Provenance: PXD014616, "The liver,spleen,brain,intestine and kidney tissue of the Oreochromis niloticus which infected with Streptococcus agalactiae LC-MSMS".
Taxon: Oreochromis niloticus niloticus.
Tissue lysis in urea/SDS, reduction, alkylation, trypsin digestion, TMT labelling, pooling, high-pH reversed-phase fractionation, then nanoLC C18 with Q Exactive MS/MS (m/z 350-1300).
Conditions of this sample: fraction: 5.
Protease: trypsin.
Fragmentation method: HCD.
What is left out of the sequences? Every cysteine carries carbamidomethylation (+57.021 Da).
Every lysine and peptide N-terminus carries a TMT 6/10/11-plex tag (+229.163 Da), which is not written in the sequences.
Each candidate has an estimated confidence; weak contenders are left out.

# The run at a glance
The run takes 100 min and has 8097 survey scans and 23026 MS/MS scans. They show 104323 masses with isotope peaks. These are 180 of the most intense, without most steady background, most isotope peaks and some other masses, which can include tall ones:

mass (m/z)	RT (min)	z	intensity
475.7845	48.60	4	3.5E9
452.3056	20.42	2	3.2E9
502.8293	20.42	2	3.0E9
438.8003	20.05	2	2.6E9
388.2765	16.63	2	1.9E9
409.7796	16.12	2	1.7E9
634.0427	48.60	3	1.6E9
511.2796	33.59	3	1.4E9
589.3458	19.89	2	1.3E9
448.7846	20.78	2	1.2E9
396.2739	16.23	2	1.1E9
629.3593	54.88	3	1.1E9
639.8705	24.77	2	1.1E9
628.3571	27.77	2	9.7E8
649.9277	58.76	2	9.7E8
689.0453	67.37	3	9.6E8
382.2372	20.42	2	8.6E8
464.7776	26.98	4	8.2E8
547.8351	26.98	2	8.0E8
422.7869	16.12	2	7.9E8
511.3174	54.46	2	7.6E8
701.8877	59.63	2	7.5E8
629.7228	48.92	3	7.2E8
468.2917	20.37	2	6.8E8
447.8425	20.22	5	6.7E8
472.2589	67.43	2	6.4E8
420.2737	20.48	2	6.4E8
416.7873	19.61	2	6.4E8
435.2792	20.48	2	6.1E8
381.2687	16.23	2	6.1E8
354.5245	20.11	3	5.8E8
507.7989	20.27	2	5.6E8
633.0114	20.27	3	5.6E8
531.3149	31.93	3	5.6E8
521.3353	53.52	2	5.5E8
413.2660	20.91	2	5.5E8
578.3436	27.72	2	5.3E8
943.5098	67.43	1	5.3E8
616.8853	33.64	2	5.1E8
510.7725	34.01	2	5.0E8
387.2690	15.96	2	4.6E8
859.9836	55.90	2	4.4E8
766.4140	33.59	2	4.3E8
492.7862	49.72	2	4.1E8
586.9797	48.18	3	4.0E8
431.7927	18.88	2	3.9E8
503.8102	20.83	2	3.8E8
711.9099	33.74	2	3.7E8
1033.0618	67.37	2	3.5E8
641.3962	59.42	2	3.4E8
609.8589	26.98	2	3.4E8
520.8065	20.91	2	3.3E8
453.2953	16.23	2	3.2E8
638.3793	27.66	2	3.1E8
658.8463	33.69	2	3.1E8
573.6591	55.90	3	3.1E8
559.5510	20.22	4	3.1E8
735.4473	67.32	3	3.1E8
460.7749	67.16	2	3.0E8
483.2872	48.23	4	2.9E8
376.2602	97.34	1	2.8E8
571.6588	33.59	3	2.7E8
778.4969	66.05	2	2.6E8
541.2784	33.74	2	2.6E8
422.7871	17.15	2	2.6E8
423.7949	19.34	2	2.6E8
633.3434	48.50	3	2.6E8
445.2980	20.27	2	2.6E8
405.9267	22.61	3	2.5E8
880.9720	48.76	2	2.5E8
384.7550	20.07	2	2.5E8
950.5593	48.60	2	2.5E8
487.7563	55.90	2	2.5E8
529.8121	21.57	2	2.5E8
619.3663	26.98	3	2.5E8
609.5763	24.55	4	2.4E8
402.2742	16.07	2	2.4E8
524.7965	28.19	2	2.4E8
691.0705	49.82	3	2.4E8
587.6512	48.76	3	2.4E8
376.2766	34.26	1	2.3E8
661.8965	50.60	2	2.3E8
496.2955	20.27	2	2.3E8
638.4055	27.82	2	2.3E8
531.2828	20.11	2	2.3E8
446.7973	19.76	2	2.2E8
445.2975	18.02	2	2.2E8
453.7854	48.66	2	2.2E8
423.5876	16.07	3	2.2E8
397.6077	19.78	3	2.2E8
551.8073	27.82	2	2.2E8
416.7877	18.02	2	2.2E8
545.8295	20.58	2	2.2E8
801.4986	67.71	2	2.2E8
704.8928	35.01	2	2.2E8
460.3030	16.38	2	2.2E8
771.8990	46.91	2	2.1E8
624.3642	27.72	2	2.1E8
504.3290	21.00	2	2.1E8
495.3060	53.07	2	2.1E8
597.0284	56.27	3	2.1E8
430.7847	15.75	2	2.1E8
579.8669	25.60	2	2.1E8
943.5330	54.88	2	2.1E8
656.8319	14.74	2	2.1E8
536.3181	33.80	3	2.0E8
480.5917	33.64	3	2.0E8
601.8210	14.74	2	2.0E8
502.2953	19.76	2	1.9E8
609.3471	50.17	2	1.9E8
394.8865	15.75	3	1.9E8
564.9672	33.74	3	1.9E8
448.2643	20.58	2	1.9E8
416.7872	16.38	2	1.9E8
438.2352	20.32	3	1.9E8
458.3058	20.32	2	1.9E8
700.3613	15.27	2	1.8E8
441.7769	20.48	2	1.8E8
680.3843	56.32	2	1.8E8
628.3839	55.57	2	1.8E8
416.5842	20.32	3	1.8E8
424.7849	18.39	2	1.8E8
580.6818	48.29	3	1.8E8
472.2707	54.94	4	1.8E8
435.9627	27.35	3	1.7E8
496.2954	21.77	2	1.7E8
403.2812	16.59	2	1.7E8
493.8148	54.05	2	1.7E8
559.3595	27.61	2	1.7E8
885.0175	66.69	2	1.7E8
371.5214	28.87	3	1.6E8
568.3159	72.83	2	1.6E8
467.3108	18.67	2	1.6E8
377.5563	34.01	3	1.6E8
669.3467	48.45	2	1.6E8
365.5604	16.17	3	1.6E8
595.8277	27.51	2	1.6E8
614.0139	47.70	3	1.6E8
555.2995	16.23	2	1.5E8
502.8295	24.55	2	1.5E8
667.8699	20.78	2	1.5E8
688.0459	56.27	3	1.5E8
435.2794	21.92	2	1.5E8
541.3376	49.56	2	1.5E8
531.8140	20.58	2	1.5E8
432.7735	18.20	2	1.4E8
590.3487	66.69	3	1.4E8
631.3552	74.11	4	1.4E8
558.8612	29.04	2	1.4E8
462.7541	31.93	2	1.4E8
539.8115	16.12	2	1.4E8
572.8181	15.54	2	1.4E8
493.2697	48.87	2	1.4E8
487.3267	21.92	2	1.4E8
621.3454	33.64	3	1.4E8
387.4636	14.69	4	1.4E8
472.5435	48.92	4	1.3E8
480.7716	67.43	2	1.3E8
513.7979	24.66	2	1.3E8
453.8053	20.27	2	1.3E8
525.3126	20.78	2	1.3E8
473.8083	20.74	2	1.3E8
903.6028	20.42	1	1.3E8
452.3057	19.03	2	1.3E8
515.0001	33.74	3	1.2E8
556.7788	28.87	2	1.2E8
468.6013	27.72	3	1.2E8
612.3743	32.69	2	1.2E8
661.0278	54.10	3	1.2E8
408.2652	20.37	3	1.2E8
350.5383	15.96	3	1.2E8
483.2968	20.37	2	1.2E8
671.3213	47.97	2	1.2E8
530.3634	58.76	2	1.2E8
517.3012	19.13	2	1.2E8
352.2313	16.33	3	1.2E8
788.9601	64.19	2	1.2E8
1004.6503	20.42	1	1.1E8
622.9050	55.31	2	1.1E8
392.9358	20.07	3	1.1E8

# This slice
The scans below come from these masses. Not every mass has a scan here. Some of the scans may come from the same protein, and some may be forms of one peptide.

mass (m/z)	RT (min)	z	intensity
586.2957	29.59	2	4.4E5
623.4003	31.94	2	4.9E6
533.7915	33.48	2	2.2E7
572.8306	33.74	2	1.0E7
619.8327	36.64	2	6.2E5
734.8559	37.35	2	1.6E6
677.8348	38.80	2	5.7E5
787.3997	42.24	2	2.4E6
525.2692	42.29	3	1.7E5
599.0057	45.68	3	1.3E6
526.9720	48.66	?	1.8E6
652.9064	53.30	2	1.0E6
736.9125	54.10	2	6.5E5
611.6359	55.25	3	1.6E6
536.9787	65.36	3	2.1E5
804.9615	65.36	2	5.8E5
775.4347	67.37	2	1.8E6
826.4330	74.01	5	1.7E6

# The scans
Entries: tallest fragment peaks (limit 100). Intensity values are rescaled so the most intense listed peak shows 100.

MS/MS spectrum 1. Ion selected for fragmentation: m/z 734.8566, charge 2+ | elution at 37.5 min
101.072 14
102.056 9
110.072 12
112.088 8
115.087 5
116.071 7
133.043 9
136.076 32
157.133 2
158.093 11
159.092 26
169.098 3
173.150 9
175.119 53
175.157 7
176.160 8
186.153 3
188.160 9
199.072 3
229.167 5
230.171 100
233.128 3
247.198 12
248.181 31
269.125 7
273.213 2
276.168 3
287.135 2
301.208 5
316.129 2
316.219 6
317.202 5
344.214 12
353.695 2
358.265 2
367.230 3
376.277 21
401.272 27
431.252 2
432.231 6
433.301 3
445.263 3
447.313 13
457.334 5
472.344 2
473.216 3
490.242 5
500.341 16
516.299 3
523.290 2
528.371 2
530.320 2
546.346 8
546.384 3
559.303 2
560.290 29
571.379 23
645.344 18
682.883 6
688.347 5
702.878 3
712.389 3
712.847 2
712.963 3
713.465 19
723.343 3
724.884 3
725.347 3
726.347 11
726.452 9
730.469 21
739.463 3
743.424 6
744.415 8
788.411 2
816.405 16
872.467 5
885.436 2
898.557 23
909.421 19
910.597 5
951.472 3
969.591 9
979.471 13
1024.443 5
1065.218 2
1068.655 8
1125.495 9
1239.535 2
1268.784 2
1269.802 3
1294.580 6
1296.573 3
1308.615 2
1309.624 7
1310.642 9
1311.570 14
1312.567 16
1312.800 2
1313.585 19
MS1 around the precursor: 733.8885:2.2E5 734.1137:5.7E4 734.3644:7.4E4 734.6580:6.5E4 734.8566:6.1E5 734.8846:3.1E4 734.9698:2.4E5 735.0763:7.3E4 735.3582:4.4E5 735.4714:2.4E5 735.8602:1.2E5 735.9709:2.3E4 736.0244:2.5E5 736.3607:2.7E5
What it could be:
- NTDQQYWER (99%)
Protein: Class I histocompatibility antigen, F10 alpha chain (LOC106096465, A0A669F755)
Annotation:
* 230.171 = intact tag
* 175.119 = y1+
* 136.076 = Y immonium
* 560.290 = b3+
* 159.092 = W immonium
* 909.421 = y6+
* 816.405 = b5+
* 101.072 = Q immonium
* 979.471 = b6+
* 344.214 = b1+
* 726.347 = prec-NH3++
* 158.093 = y1-NH3+
* 1125.495 = y8+
* 102.056 = E immonium
* 112.088 = R-NH3 immonium
* 1294.580 = b8+
* 316.219 = a1+
* 490.242 = y3+
* 1024.443 = y7+
* 688.347 = b4+
* 445.263 = b2+
* 951.472 = a6+
* 473.216 = y3-NH3+
* 287.135 = y2-NH3+
* 788.411 = a5+

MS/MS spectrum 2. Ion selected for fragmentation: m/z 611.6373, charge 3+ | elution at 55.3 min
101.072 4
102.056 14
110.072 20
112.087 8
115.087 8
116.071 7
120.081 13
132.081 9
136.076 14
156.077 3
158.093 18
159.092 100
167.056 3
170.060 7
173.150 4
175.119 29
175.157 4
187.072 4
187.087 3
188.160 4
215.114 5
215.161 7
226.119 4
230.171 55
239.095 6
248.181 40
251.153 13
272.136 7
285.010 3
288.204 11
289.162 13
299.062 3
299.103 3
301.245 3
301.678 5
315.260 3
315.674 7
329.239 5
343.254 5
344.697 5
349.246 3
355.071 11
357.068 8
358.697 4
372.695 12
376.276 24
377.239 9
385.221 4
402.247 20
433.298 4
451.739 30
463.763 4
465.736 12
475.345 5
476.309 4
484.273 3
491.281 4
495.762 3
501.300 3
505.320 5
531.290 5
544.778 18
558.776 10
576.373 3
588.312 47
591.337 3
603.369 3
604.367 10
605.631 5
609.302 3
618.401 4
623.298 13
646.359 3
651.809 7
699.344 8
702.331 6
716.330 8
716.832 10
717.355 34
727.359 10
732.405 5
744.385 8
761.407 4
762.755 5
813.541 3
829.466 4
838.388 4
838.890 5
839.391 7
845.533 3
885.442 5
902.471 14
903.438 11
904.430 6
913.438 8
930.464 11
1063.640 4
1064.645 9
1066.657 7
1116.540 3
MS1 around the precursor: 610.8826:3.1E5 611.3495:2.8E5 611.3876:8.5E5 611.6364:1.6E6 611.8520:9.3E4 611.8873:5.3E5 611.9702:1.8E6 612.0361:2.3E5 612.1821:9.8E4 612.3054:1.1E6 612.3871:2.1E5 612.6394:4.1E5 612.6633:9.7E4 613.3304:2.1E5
What it could be:
- RDEGGWWEGELGGR (99%)
Protein: Osteoclast-stimulating factor 1 (sh3kbp1, A0A669DYU0)
Annotation:
* 159.092 = W immonium
* 230.171 = intact tag
* 588.312 = y6+
* 717.355 = y7+
* 175.119 = y1+
* 402.247 = y4+
* 158.093 = y1-NH3+
* 102.056 = E immonium
* 902.471 = a6+
* 289.162 = y3+
* 251.153 = b2++
* 623.298 = b8++
* 372.695 = b5++
* 465.736 = b6++
* 903.438 = y8+
* 930.464 = b6+
* 716.832 = b10++ M+1
* 558.776 = b7++
* 727.359 = b5-NH3+
* 913.438 = b6-NH3+
* 112.087 = R-NH3 immonium
* 716.330 = b10++
* 699.344 = y7-H2O+
* 744.385 = b5+
* 272.136 = y3-NH3+
* 315.674 = b3++
* 651.809 = b9++
* 605.631 = prec-H2O+++
* 215.114 = y2-NH3+
* 531.290 = y5+
* 385.221 = y4-NH3+
* 187.072 = internal EG
* 484.273 = b2-NH3+
* 501.300 = b2+
* 1116.540 = b7+

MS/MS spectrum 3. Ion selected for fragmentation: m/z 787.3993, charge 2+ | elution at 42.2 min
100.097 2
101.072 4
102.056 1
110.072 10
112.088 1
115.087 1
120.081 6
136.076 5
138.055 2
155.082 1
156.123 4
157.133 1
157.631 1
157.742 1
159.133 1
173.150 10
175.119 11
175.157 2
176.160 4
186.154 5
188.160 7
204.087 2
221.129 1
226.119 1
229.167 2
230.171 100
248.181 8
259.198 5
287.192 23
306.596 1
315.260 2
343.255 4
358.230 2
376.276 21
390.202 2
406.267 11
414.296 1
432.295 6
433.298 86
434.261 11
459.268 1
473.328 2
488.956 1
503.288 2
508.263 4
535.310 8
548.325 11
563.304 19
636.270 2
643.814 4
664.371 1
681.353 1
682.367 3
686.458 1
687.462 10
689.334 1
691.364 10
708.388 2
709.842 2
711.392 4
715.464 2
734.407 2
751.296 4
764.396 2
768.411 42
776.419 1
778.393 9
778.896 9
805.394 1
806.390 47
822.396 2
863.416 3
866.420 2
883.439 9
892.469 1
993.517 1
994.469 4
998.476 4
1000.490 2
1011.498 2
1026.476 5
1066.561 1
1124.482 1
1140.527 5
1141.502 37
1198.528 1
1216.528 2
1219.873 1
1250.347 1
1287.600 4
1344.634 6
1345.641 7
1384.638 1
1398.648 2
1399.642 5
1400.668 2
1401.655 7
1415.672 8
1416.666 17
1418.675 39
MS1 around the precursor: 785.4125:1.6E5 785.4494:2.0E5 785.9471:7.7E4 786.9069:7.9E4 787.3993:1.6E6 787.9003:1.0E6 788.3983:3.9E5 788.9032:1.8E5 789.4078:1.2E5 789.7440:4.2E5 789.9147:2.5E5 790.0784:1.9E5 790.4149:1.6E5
What it could be:
- GFEQDGYDGK (99%)
Protein: a variant or close relative of Class I histocompatibility antigen, F10 alpha chain (LOC106096465, A0A669F755)
Annotation:
* 230.171 = intact tag
* 433.298 = y2+
* 806.390 = b5+
* 768.411 = y5+
* 1141.502 = b8+
* 287.192 = b1+
* 376.276 = y1+
* 563.304 = b3+
* 406.267 = a2+
* 434.261 = b2+
* 548.325 = y3+
* 691.364 = b4+
* 778.896 = prec-H2O++ M+1
* 883.439 = y6+
* 778.393 = prec-H2O++
* 535.310 = a3+
* 120.081 = F immonium
* 259.198 = a1+
* 136.076 = Y immonium
* 1026.476 = b7+
* 1287.600 = y9+
* 998.476 = a7+
* 101.072 = Q immonium
* 994.469 = y7-NH3+
* 711.392 = y4+
* 863.416 = b6+
* 1011.498 = y7+
* 866.420 = y6-NH3+
* 1198.528 = b9+
* 1124.482 = b8-NH3+
* 102.056 = E immonium

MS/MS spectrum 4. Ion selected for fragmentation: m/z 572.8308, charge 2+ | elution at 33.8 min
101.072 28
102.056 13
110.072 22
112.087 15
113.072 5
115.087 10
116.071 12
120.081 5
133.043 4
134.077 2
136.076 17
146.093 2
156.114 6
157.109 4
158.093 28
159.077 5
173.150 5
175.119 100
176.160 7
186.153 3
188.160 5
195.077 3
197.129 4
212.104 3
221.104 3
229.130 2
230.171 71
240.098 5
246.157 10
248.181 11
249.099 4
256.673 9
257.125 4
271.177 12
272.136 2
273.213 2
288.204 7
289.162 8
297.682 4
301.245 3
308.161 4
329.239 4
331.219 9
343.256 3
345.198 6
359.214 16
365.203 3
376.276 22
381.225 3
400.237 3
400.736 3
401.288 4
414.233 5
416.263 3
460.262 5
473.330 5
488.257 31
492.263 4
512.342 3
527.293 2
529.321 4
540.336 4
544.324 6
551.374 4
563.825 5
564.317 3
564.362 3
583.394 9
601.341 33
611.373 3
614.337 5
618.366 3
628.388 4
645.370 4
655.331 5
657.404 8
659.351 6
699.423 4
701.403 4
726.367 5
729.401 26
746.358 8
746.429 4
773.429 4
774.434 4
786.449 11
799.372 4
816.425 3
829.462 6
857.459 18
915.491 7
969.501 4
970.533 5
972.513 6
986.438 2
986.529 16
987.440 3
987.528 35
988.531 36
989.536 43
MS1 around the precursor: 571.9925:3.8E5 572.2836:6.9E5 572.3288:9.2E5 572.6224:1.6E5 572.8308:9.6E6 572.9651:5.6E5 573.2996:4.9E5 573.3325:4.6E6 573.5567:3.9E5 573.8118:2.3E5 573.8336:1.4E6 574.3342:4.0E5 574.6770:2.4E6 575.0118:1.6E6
What it could be:
- EEIQQLR (85%)
- EELQQIR (15%)
Protein: TRAF3-interacting JNK-activating modulator (LOC102079138, I3J2I6)
Annotation, assuming the first:
* 175.119 = y1+
* 230.171 = intact tag
* 601.341 = b3+
* 488.257 = b2+
* 158.093 = y1-NH3+
* 101.072 = Q immonium
* 729.401 = b4+
* 857.459 = b5+
* 359.214 = b1+
* 112.087 = R-NH3 immonium
* 102.056 = E immonium
* 271.177 = y2-NH3+
* 786.449 = y6+
* 331.219 = a1+
* 657.404 = y5+
* 288.204 = y2+
* 544.324 = y4+
* 829.462 = a5+
* 460.262 = a2+
* 563.825 = prec-H2O++
* 701.403 = a4+
* 157.109 = y1-H2O+
* 416.263 = y3+
* 564.317 = prec-NH3++
* 527.293 = y4-NH3+

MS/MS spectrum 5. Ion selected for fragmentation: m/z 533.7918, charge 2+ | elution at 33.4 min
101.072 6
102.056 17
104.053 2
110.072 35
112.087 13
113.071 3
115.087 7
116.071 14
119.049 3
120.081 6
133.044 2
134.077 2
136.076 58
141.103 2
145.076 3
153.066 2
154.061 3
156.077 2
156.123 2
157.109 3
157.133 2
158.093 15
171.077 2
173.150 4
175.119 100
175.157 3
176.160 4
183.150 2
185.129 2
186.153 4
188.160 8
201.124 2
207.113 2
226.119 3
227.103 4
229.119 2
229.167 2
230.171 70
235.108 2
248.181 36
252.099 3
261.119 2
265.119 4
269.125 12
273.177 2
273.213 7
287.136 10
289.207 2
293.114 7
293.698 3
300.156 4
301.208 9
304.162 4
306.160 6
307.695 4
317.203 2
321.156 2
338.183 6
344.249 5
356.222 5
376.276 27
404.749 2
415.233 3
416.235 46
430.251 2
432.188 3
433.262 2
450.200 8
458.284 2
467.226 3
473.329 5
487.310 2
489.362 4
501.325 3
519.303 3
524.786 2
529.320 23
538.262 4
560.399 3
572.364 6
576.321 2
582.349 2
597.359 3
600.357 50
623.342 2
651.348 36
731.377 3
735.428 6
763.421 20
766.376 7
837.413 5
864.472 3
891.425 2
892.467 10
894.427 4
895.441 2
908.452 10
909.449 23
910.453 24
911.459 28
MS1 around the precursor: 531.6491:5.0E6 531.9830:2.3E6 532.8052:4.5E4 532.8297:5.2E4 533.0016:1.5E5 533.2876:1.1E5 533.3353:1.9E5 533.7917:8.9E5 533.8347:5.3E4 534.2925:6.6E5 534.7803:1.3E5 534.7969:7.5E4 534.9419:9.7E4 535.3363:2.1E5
What it could be:
- ADLAYER (99%)
Protein: Eukaryotic translation initiation factor 3 subunit L (EIF3L, A0A669EH63)
Annotation:
* 175.119 = y1+
* 230.171 = intact tag
* 136.076 = Y immonium
* 600.357 = b4+
* 416.235 = b2+
* 651.348 = y5+
* 529.320 = b3+
* 763.421 = b5+
* 102.056 = E immonium
* 158.093 = y1-NH3+
* 112.087 = R-NH3 immonium
* 892.467 = b6+
* 287.136 = y2-NH3+
* 301.208 = b1+
* 450.200 = y3-NH3+
* 293.114 = internal YE
* 273.213 = a1+
* 766.376 = y6+
* 572.364 = a4+
* 735.428 = a5+
* 538.262 = y4+
* 300.156 = internal DLA
* 265.119 = internal YE-CO
* 304.162 = y2+
* 864.472 = a6+
* 501.325 = a3+
* 467.226 = y3+
* 157.109 = y1-H2O+
* 201.124 = internal DL-CO
* 261.119 = y4-NH3++
* 524.786 = prec-H2O++
* 207.113 = internal AY-CO
* 229.119 = internal DL
* 157.133 = internal LA-CO
* 582.349 = b4-H2O+
* 235.108 = internal AY
* 185.129 = internal LA

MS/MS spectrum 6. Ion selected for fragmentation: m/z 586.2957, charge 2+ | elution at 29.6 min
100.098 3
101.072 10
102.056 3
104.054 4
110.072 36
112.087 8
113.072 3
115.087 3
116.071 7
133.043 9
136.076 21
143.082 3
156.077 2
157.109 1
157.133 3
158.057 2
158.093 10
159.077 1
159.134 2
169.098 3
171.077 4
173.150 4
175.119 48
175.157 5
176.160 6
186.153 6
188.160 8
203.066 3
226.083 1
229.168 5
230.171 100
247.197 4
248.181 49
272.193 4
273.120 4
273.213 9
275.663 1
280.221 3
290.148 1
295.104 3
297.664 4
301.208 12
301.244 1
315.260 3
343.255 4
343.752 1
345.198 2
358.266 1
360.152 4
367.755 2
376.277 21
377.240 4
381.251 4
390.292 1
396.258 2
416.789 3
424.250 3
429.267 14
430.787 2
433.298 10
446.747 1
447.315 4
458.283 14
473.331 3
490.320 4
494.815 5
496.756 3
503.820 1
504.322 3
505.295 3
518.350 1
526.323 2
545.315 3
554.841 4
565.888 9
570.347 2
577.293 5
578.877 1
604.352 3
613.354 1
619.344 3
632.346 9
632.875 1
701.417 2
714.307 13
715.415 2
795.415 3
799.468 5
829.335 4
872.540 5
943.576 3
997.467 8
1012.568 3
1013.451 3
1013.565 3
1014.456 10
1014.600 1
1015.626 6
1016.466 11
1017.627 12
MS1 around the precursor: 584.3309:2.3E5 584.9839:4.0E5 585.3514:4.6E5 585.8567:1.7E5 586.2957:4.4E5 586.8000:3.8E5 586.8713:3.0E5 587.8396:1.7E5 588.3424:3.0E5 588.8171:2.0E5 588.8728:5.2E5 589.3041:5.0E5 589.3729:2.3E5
What it could be:
- LDSSYSDR (99%)
Protein: Protein phosphatase 1 regulatory subunit (zmp:0000001167, I3KEP2)
Annotation:
* 230.171 = intact tag
* 175.119 = y1+
* 136.076 = Y immonium
* 458.283 = b2+
* 714.307 = y6+
* 158.093 = y1-NH3+
* 632.346 = b4+
* 997.467 = b7+
* 112.087 = R-NH3 immonium
* 577.293 = prec-H2O++
* 273.120 = y2-NH3+
* 829.335 = y7+
* 360.152 = y3-NH3+
* 343.255 = b1+
* 795.415 = b5+
* 604.352 = a4+
* 545.315 = b3+
* 315.260 = a1+
* 157.109 = y1-H2O+
* 290.148 = y2+

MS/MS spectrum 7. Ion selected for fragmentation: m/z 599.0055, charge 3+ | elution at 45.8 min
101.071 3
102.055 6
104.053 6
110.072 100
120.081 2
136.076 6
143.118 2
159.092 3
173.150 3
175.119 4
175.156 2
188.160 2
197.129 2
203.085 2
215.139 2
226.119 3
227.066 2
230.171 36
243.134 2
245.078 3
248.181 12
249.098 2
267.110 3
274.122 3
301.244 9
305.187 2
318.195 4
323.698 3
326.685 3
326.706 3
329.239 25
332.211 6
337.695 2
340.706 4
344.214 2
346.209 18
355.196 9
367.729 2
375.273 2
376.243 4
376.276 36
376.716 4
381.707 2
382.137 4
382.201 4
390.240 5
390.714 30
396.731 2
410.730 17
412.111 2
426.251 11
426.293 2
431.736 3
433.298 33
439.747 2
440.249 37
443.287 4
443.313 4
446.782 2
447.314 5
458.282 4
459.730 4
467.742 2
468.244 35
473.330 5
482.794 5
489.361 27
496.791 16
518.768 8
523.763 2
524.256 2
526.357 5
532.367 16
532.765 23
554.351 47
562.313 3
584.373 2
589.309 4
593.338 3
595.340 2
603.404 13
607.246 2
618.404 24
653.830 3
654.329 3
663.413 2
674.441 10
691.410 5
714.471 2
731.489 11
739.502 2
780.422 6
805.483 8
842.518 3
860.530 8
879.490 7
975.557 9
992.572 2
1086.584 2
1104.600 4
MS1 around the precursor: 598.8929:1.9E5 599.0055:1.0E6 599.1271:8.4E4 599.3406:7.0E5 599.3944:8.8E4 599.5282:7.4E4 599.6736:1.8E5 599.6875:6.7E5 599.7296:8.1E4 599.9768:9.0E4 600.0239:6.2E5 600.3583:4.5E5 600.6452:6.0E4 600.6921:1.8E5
What it could be:
- VPQHEDELELK (99%)
Protein: Osteoclast-stimulating factor 1 (sh3kbp1, A0A669DYU0)
Annotation:
* 110.072 = H immonium
* 554.351 = b3+
* 230.171 = intact tag
* 376.276 = y1+
* 468.244 = b6++
* 489.361 = y2+
* 329.239 = b1+
* 618.404 = y3+
* 532.765 = b7++
* 346.209 = b4++
* 410.730 = b5++
* 731.489 = y4+
* 975.557 = y6+
* 301.244 = a1+
* 860.530 = y5+
* 102.055 = E immonium
* 526.357 = a3+
* 691.410 = b4+
* 382.137 = internal HED
* 459.730 = b6-NH3++
* 1104.600 = y7+
* 589.309 = b8++
* 226.119 = internal PQ
* 267.110 = internal HE
* 842.518 = y5-H2O+
* 101.071 = Q immonium
* 654.329 = b9++ M+1
* 245.078 = internal ED
* 653.830 = b9++
* 523.763 = b7-H2O++
* 337.695 = b4-NH3++
* 249.098 = internal HE-H2O
* 215.139 = internal EL-CO
* 243.134 = internal EL
* 426.293 = b2+
* 607.246 = internal PQHED
* 524.256 = b7-NH3++
* 227.066 = internal ED-H2O
* 663.413 = a4+
* 1086.584 = y7-H2O+

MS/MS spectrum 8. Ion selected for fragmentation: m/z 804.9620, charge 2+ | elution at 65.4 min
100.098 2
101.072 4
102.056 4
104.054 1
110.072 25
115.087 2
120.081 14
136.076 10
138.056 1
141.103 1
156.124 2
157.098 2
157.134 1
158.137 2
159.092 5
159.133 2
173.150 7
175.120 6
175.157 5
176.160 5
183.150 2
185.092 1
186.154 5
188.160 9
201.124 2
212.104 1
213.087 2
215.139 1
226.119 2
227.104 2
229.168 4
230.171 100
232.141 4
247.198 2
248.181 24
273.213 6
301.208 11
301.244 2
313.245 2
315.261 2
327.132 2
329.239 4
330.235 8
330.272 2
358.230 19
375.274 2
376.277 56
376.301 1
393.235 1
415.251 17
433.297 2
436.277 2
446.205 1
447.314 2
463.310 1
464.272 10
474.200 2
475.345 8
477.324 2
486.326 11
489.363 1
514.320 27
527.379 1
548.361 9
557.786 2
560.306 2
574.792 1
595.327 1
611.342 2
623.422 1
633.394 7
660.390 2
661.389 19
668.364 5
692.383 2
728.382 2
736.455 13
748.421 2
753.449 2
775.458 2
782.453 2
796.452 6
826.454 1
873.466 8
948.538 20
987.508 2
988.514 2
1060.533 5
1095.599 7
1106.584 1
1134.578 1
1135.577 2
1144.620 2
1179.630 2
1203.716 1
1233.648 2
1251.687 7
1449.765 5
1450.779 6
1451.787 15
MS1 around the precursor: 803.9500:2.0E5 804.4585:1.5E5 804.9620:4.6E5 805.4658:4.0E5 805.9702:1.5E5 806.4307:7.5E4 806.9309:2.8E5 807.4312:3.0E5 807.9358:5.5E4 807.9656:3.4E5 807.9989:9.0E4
What it could be:
- QGVFPDNFVK (99%)
Protein: Osteoclast-stimulating factor 1 (sh3kbp1, A0A669DYU0)
Annotation:
* 230.171 = intact tag
* 376.277 = y1+
* 514.320 = b3+
* 948.538 = y6+
* 661.389 = b4+
* 358.230 = b1+
* 415.251 = b2+
* 120.081 = F immonium
* 736.455 = y4+
* 486.326 = a3+
* 330.235 = a1+
* 475.345 = y2+
* 873.466 = b6+
* 1095.599 = y7+
* 1251.687 = y9+
* 633.394 = a4+
* 796.452 = prec-NH3++
* 101.072 = Q immonium
* 988.514 = b7+ M+1
* 327.132 = internal PDN
* 987.508 = b7+
* 1233.648 = b9+
* 474.200 = internal FPDN
* 1134.578 = b8+
* 1106.584 = a8+

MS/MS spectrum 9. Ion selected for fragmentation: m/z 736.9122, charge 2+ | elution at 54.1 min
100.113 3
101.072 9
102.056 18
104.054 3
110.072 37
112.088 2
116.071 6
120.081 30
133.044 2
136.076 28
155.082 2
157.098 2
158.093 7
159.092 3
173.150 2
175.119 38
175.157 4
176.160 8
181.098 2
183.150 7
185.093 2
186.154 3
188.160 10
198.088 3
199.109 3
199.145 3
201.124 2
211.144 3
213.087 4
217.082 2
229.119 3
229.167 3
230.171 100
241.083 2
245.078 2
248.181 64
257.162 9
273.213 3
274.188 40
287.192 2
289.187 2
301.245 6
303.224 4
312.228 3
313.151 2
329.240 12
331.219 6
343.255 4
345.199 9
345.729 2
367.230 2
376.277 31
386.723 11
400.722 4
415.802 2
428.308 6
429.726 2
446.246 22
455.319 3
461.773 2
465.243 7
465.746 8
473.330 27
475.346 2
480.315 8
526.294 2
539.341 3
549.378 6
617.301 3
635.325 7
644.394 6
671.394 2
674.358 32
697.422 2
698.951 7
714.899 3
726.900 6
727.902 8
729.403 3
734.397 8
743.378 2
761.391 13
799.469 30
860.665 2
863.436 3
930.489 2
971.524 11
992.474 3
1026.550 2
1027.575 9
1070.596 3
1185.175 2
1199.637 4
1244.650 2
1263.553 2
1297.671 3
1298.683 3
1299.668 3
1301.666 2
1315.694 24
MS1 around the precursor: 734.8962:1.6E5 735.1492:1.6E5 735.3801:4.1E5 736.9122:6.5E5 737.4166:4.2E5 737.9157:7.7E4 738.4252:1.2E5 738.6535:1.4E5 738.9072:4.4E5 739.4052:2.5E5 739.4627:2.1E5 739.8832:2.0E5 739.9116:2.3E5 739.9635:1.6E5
What it could be:
- TDLDSPIVEVR (99%)
Protein: Osteoclast-stimulating factor 1 (sh3kbp1, A0A669DYU0)
Annotation:
* 230.171 = intact tag
* 274.188 = y2+
* 175.119 = y1+
* 674.358 = b4+
* 799.469 = y7+
* 446.246 = b2+
* 102.056 = E immonium
* 761.391 = b5+
* 971.524 = b7+
* 257.162 = y2-NH3+
* 1027.575 = y9+
* 727.902 = prec-H2O++
* 158.093 = y1-NH3+
* 331.219 = b1+
* 303.224 = a1+
* 1199.637 = b9+
* 1070.596 = b8+
* 743.378 = b5-H2O+
* 112.088 = R-NH3 immonium

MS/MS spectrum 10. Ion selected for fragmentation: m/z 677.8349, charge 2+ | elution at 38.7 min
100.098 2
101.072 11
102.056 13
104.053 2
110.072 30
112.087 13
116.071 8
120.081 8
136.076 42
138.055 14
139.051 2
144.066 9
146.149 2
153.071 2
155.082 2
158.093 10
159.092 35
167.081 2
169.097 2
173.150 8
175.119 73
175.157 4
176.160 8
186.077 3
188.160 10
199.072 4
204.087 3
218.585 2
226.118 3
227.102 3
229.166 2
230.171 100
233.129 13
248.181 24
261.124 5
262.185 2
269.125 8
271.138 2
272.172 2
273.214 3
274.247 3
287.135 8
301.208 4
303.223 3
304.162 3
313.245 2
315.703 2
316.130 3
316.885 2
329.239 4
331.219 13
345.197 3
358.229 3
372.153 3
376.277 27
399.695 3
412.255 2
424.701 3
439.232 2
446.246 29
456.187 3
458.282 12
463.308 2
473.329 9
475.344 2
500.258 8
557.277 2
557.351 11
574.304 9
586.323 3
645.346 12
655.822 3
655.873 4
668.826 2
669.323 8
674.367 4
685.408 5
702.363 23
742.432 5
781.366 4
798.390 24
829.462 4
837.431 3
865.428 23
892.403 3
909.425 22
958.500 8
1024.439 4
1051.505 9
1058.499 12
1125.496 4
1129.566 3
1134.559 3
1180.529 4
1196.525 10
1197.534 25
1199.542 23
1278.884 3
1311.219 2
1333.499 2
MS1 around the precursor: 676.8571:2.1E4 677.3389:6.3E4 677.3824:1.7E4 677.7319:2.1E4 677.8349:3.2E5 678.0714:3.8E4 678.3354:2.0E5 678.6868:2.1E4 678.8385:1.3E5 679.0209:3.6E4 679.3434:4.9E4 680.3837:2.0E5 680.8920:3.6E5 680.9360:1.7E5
Relative to scan 1, the neutral mass is about 114.04 Da lighter. Shared peaks include scan 1's y1+ and y6+. Moved by the same mass: scan 1's b2+ to 331.219 (b1+ here), b3+ to 446.246 (b2+ here), b4+ to 574.304 (b3+ here), b5+ to 702.363 (b4+ here), b6+ to 865.428 (b5+ here).
What it could be:
- TDQQYWER (99%)
Protein: Class I histocompatibility antigen, F10 alpha chain (LOC106096465, A0A669F755)
Annotation:
* 230.171 = intact tag
* 175.119 = y1+
* 136.076 = Y immonium
* 159.092 = W immonium
* 446.246 = b2+
* 865.428 = b5+
* 702.363 = b4+
* 909.425 = y6+
* 102.056 = E immonium
* 331.219 = b1+
* 112.087 = R-NH3 immonium
* 101.072 = Q immonium
* 158.093 = y1-NH3+
* 1051.505 = b6+
* 574.304 = b3+
* 669.323 = prec-NH3++
* 287.135 = y2-NH3+
* 674.367 = a4+
* 781.366 = y5+
* 892.403 = y6-NH3+
* 837.431 = a5+
* 303.223 = a1+
* 304.162 = y2+
* 372.153 = internal DQQ
* 668.826 = prec-H2O++
* 557.277 = b3-NH3+

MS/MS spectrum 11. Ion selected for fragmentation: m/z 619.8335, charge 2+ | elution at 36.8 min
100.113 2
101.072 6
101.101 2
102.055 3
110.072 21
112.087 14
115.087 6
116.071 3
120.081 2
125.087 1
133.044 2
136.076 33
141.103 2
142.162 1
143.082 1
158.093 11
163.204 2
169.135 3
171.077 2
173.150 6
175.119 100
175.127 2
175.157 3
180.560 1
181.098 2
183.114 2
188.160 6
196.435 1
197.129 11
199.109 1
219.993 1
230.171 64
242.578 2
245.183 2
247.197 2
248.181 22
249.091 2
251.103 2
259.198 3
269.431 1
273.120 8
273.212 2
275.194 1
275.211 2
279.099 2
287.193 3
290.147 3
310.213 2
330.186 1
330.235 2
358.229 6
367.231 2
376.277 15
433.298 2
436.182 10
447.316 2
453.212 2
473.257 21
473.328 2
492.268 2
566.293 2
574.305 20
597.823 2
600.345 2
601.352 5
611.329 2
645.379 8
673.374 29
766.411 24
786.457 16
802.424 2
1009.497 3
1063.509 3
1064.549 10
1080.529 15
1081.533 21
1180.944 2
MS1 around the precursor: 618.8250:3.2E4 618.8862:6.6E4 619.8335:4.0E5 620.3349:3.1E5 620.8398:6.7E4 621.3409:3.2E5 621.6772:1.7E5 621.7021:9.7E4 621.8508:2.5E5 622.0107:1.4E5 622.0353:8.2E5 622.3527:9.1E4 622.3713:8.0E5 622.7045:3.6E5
What it could be:
- GADTVIYDR (99%)
Protein: Phospholipid-transporting ATPase (ATP8A1, A0A669ES60)
Annotation:
* 175.119 = y1+
* 230.171 = intact tag
* 136.076 = Y immonium
* 673.374 = b5+
* 766.411 = y6+
* 473.257 = b3+
* 574.305 = b4+
* 786.457 = b6+
* 112.087 = R-NH3 immonium
* 158.093 = y1-NH3+
* 1064.549 = b8+
* 436.182 = y3-NH3+
* 273.120 = y2-NH3+
* 645.379 = a5+
* 358.229 = b2+
* 287.193 = b1+
* 290.147 = y2+
* 259.198 = a1+
* 251.103 = internal YD-CO
* 453.212 = y3+
* 279.099 = internal YD
* 566.293 = y4+
* 330.235 = a2+

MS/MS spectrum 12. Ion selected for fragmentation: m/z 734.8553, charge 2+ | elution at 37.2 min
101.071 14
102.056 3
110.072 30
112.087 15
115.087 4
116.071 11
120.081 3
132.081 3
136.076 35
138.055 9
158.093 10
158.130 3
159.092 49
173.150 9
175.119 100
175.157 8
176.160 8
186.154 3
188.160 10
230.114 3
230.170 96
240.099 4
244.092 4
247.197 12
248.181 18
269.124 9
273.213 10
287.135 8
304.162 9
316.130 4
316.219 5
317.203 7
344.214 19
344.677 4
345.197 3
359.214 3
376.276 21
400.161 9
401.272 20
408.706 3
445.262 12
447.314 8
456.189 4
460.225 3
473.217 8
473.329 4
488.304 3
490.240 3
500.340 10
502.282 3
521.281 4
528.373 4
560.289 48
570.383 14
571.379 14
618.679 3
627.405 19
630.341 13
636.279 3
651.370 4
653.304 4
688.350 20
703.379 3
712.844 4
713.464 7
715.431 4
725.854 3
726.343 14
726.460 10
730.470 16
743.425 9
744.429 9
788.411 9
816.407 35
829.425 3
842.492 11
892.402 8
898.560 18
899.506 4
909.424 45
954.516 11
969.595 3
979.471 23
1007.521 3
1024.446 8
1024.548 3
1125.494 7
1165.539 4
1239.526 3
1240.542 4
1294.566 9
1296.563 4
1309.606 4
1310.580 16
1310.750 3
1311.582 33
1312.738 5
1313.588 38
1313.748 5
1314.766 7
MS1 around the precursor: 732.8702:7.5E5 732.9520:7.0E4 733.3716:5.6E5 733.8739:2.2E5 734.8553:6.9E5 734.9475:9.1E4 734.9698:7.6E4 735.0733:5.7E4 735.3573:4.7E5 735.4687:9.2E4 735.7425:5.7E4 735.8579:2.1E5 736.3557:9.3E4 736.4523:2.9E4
Same precursor as scan 1 and at about the same time. Recurring here: scan 1's b4+, b5+, b6+, y1+, y3+, y6+, y7+ and y8+.
What it could be:
- NTDQQYWER (99%)
Protein: Class I histocompatibility antigen, F10 alpha chain (LOC106096465, A0A669F755)
Annotation:
* 175.119 = y1+
* 230.170 = intact tag
* 159.092 = W immonium
* 560.289 = b3+
* 909.424 = y6+
* 816.407 = b5+
* 136.076 = Y immonium
* 979.471 = b6+
* 688.350 = b4+
* 344.214 = b1+
* 112.087 = R-NH3 immonium
* 726.343 = prec-NH3++
* 101.071 = Q immonium
* 445.262 = b2+
* 158.093 = y1-NH3+
* 304.162 = y2+
* 788.411 = a5+
* 287.135 = y2-NH3+
* 892.402 = y6-NH3+
* 473.217 = y3-NH3+
* 1024.446 = y7+
* 1125.494 = y8+
* 316.219 = a1+
* 653.304 = y4+
* 1165.539 = b7+
* 244.092 = internal DQ
* 316.130 = internal WE
* 725.854 = prec-H2O++
* 490.240 = y3+
* 102.056 = E immonium
* 636.279 = y4-NH3+
Another precursor seems to contribute: SGQQIVGPPK, charge 2, m/z 734.95; its peaks: y1+ 376.276, y2+ 473.329, b3+ 502.282, y3+ 570.383, y4+ 627.405, b4+ 630.341, b5+ 743.425, b6+ 842.492

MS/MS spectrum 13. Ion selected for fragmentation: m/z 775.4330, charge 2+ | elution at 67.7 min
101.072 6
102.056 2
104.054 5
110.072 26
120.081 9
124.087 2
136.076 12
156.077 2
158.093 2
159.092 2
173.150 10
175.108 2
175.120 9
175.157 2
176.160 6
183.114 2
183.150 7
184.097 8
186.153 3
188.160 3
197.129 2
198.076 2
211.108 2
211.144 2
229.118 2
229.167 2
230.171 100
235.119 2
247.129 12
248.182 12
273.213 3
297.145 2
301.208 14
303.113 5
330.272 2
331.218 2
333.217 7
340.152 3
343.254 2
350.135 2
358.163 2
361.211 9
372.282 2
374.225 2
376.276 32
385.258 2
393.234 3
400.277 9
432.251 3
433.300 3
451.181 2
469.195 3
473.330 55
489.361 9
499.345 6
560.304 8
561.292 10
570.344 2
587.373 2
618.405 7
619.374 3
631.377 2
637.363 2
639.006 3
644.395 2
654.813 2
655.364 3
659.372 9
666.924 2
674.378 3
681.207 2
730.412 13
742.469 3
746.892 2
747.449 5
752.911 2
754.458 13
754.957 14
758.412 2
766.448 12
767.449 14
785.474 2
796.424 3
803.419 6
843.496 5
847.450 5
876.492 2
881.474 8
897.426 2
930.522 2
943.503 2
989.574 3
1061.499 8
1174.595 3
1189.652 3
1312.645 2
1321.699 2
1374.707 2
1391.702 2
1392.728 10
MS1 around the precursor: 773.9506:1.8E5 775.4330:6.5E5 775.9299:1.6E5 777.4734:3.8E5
What it could be:
- MAELEEELK (99%)
Protein: Protein phosphatase 1 regulatory subunit (zmp:0000001167, I3KEP2)
Annotation:
* 230.171 = intact tag
* 376.276 = y1+
* 730.412 = y4-NH3+
* 561.292 = b3+
* 361.211 = b1+
* 489.361 = y2+
* 1061.499 = b7+
* 333.217 = a1+
* 618.405 = y3+
* 803.419 = b5+
* 104.054 = M immonium
* 747.449 = y4+
* 1189.652 = y8+
* 432.251 = b2+
* 989.574 = y6+
* 674.378 = b4+
* 1174.595 = b8+
* 102.056 = E immonium
* 876.492 = y5+
* 374.225 = y4++

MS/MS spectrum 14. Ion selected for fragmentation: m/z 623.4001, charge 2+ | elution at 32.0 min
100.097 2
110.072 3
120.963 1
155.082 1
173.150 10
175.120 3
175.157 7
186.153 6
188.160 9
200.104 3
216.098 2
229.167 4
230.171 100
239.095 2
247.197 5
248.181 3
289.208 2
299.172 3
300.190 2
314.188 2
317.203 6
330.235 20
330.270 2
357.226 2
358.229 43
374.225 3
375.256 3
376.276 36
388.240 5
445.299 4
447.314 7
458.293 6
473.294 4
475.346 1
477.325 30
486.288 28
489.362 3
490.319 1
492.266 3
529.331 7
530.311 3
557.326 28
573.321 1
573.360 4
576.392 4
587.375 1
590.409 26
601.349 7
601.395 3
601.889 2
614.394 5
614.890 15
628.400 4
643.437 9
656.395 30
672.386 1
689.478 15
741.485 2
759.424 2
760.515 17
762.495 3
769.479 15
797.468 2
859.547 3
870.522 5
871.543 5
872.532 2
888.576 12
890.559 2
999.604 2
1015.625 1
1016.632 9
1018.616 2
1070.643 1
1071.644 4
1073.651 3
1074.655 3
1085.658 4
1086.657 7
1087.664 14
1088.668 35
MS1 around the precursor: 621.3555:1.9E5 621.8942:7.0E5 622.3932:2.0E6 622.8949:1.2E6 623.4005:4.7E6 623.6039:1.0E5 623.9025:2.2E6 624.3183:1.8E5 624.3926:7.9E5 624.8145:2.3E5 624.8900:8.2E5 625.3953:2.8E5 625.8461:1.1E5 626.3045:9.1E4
What it could be:
- QQAVITK (99%)
Protein: a variant or close relative of Class I histocompatibility antigen, F10 alpha chain (LOC106096465, A0A669F755)
Annotation:
* 230.171 = intact tag
* 358.229 = b1+
* 376.276 = y1+
* 656.395 = b4+
* 477.325 = y2+
* 486.288 = b2+
* 557.326 = b3+
* 590.409 = y3+
* 330.235 = a1+
* 760.515 = y5+
* 769.479 = b5+
* 614.890 = prec-NH3++
* 689.478 = y4+
* 888.576 = y6+
* 529.331 = a3+
* 458.293 = a2+
* 870.522 = b6+
* 871.543 = y6-NH3+
* 614.394 = prec-H2O++
* 628.400 = a4+
* 200.104 = internal QA
* 299.172 = internal QAV
* 741.485 = a5+
Another precursor seems to contribute: SGVGAPVAK, charge 2, m/z 622.39; its peaks: b2+ 374.225, y2+ 447.314, b3+ 473.294, b5+ 601.349, y4+ 643.437, b7+ 797.468

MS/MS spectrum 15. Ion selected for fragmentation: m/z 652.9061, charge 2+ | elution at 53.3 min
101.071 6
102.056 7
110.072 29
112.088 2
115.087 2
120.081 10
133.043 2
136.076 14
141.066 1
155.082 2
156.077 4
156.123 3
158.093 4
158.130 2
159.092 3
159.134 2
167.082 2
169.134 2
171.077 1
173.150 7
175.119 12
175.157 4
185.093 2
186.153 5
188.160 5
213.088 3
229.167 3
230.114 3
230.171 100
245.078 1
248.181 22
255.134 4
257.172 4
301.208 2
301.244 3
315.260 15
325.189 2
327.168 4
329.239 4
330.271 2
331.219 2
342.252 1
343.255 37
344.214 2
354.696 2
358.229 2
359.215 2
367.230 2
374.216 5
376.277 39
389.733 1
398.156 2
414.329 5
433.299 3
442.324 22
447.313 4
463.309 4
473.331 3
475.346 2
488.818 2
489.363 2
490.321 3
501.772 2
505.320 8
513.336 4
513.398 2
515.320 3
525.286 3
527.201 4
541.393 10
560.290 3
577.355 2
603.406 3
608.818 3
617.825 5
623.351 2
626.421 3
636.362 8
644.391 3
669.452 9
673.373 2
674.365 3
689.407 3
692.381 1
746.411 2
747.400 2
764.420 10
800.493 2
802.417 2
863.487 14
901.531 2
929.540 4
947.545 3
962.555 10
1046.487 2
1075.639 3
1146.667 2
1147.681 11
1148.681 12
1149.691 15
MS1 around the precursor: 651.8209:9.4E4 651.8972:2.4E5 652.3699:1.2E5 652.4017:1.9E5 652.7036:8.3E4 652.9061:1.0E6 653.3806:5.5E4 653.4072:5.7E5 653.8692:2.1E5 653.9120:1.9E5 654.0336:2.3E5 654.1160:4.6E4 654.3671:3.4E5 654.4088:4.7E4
What it could be:
- LVVQMEK (99%)
Protein: TRAF3-interacting JNK-activating modulator (LOC102079138, I3J2I6)
Annotation:
* 230.171 = intact tag
* 376.277 = y1+
* 343.255 = b1+
* 442.324 = b2+
* 315.260 = a1+
* 863.487 = y5+
* 962.555 = y6+
* 764.420 = y4+
* 541.393 = b3+
* 669.452 = b4+
* 636.362 = y3+
* 505.320 = y2+
* 102.056 = E immonium
* 101.071 = Q immonium
* 414.329 = a2+
* 929.540 = b6+
* 644.391 = prec-NH3++
* 747.400 = y4-NH3+
* 746.411 = y4-H2O+
* 800.493 = b5+
* 513.398 = a3+

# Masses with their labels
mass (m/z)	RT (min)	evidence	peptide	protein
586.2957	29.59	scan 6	LDSSYSDR	Protein phosphatase 1 regulatory subunit (I3KEP2)
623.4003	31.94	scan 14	QQAVITK	a variant or close relative of Class I histocompatibility antigen, F10 alpha chain (A0A669F755)
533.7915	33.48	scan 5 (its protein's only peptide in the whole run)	ADLAYER	EIF3L (rests on one peptide)
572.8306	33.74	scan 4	EEIQQLR	TRAF3-interacting JNK-activating modulator (I3J2I6)
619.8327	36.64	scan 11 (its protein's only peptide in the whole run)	GADTVIYDR	ATP8A1 (rests on one peptide)
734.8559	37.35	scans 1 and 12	NTDQQYWER	Class I histocompatibility antigen, F10 alpha chain (A0A669F755)
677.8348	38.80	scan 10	TDQQYWER	Class I histocompatibility antigen, F10 alpha chain (A0A669F755)
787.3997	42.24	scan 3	GFEQDGYDGK	a variant or close relative of Class I histocompatibility antigen, F10 alpha chain (A0A669F755)
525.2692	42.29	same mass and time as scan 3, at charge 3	GFEQDGYDGK	a variant or close relative of Class I histocompatibility antigen, F10 alpha chain (A0A669F755)
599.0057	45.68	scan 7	VPQHEDELELK	sh3kbp1
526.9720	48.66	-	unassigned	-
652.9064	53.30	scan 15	LVVQMEK	TRAF3-interacting JNK-activating modulator (I3J2I6)
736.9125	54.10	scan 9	TDLDSPIVEVR	sh3kbp1
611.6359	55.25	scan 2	RDEGGWWEGELGGR	sh3kbp1
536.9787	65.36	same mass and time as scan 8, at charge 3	QGVFPDNFVK	sh3kbp1
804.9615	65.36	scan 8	QGVFPDNFVK	sh3kbp1
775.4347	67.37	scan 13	MAELEEELK	Protein phosphatase 1 regulatory subunit (I3KEP2)
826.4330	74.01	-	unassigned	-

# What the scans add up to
- Scans 1, 3, 10, 12 and 14: 4 peptides of Class I histocompatibility antigen, F10 alpha chain (LOC106096465, A0A669F755) or of its close relatives.
- Scans 2, 7, 8 and 9: 4 peptides of Osteoclast-stimulating factor 1 (sh3kbp1, A0A669DYU0). These scans cover residues 31-44, 108-118, 302-311 and 470-480 of its 614 residues.
- Scans 4 and 15: 2 peptides of TRAF3-interacting JNK-activating modulator (LOC102079138, I3J2I6). These scans cover residues 299-305 and 421-427 of its 581 residues.
- Scans 6 and 13: 2 peptides of Protein phosphatase 1 regulatory subunit (zmp:0000001167, I3KEP2). These scans cover residues 796-803 and 877-885 of its 913 residues.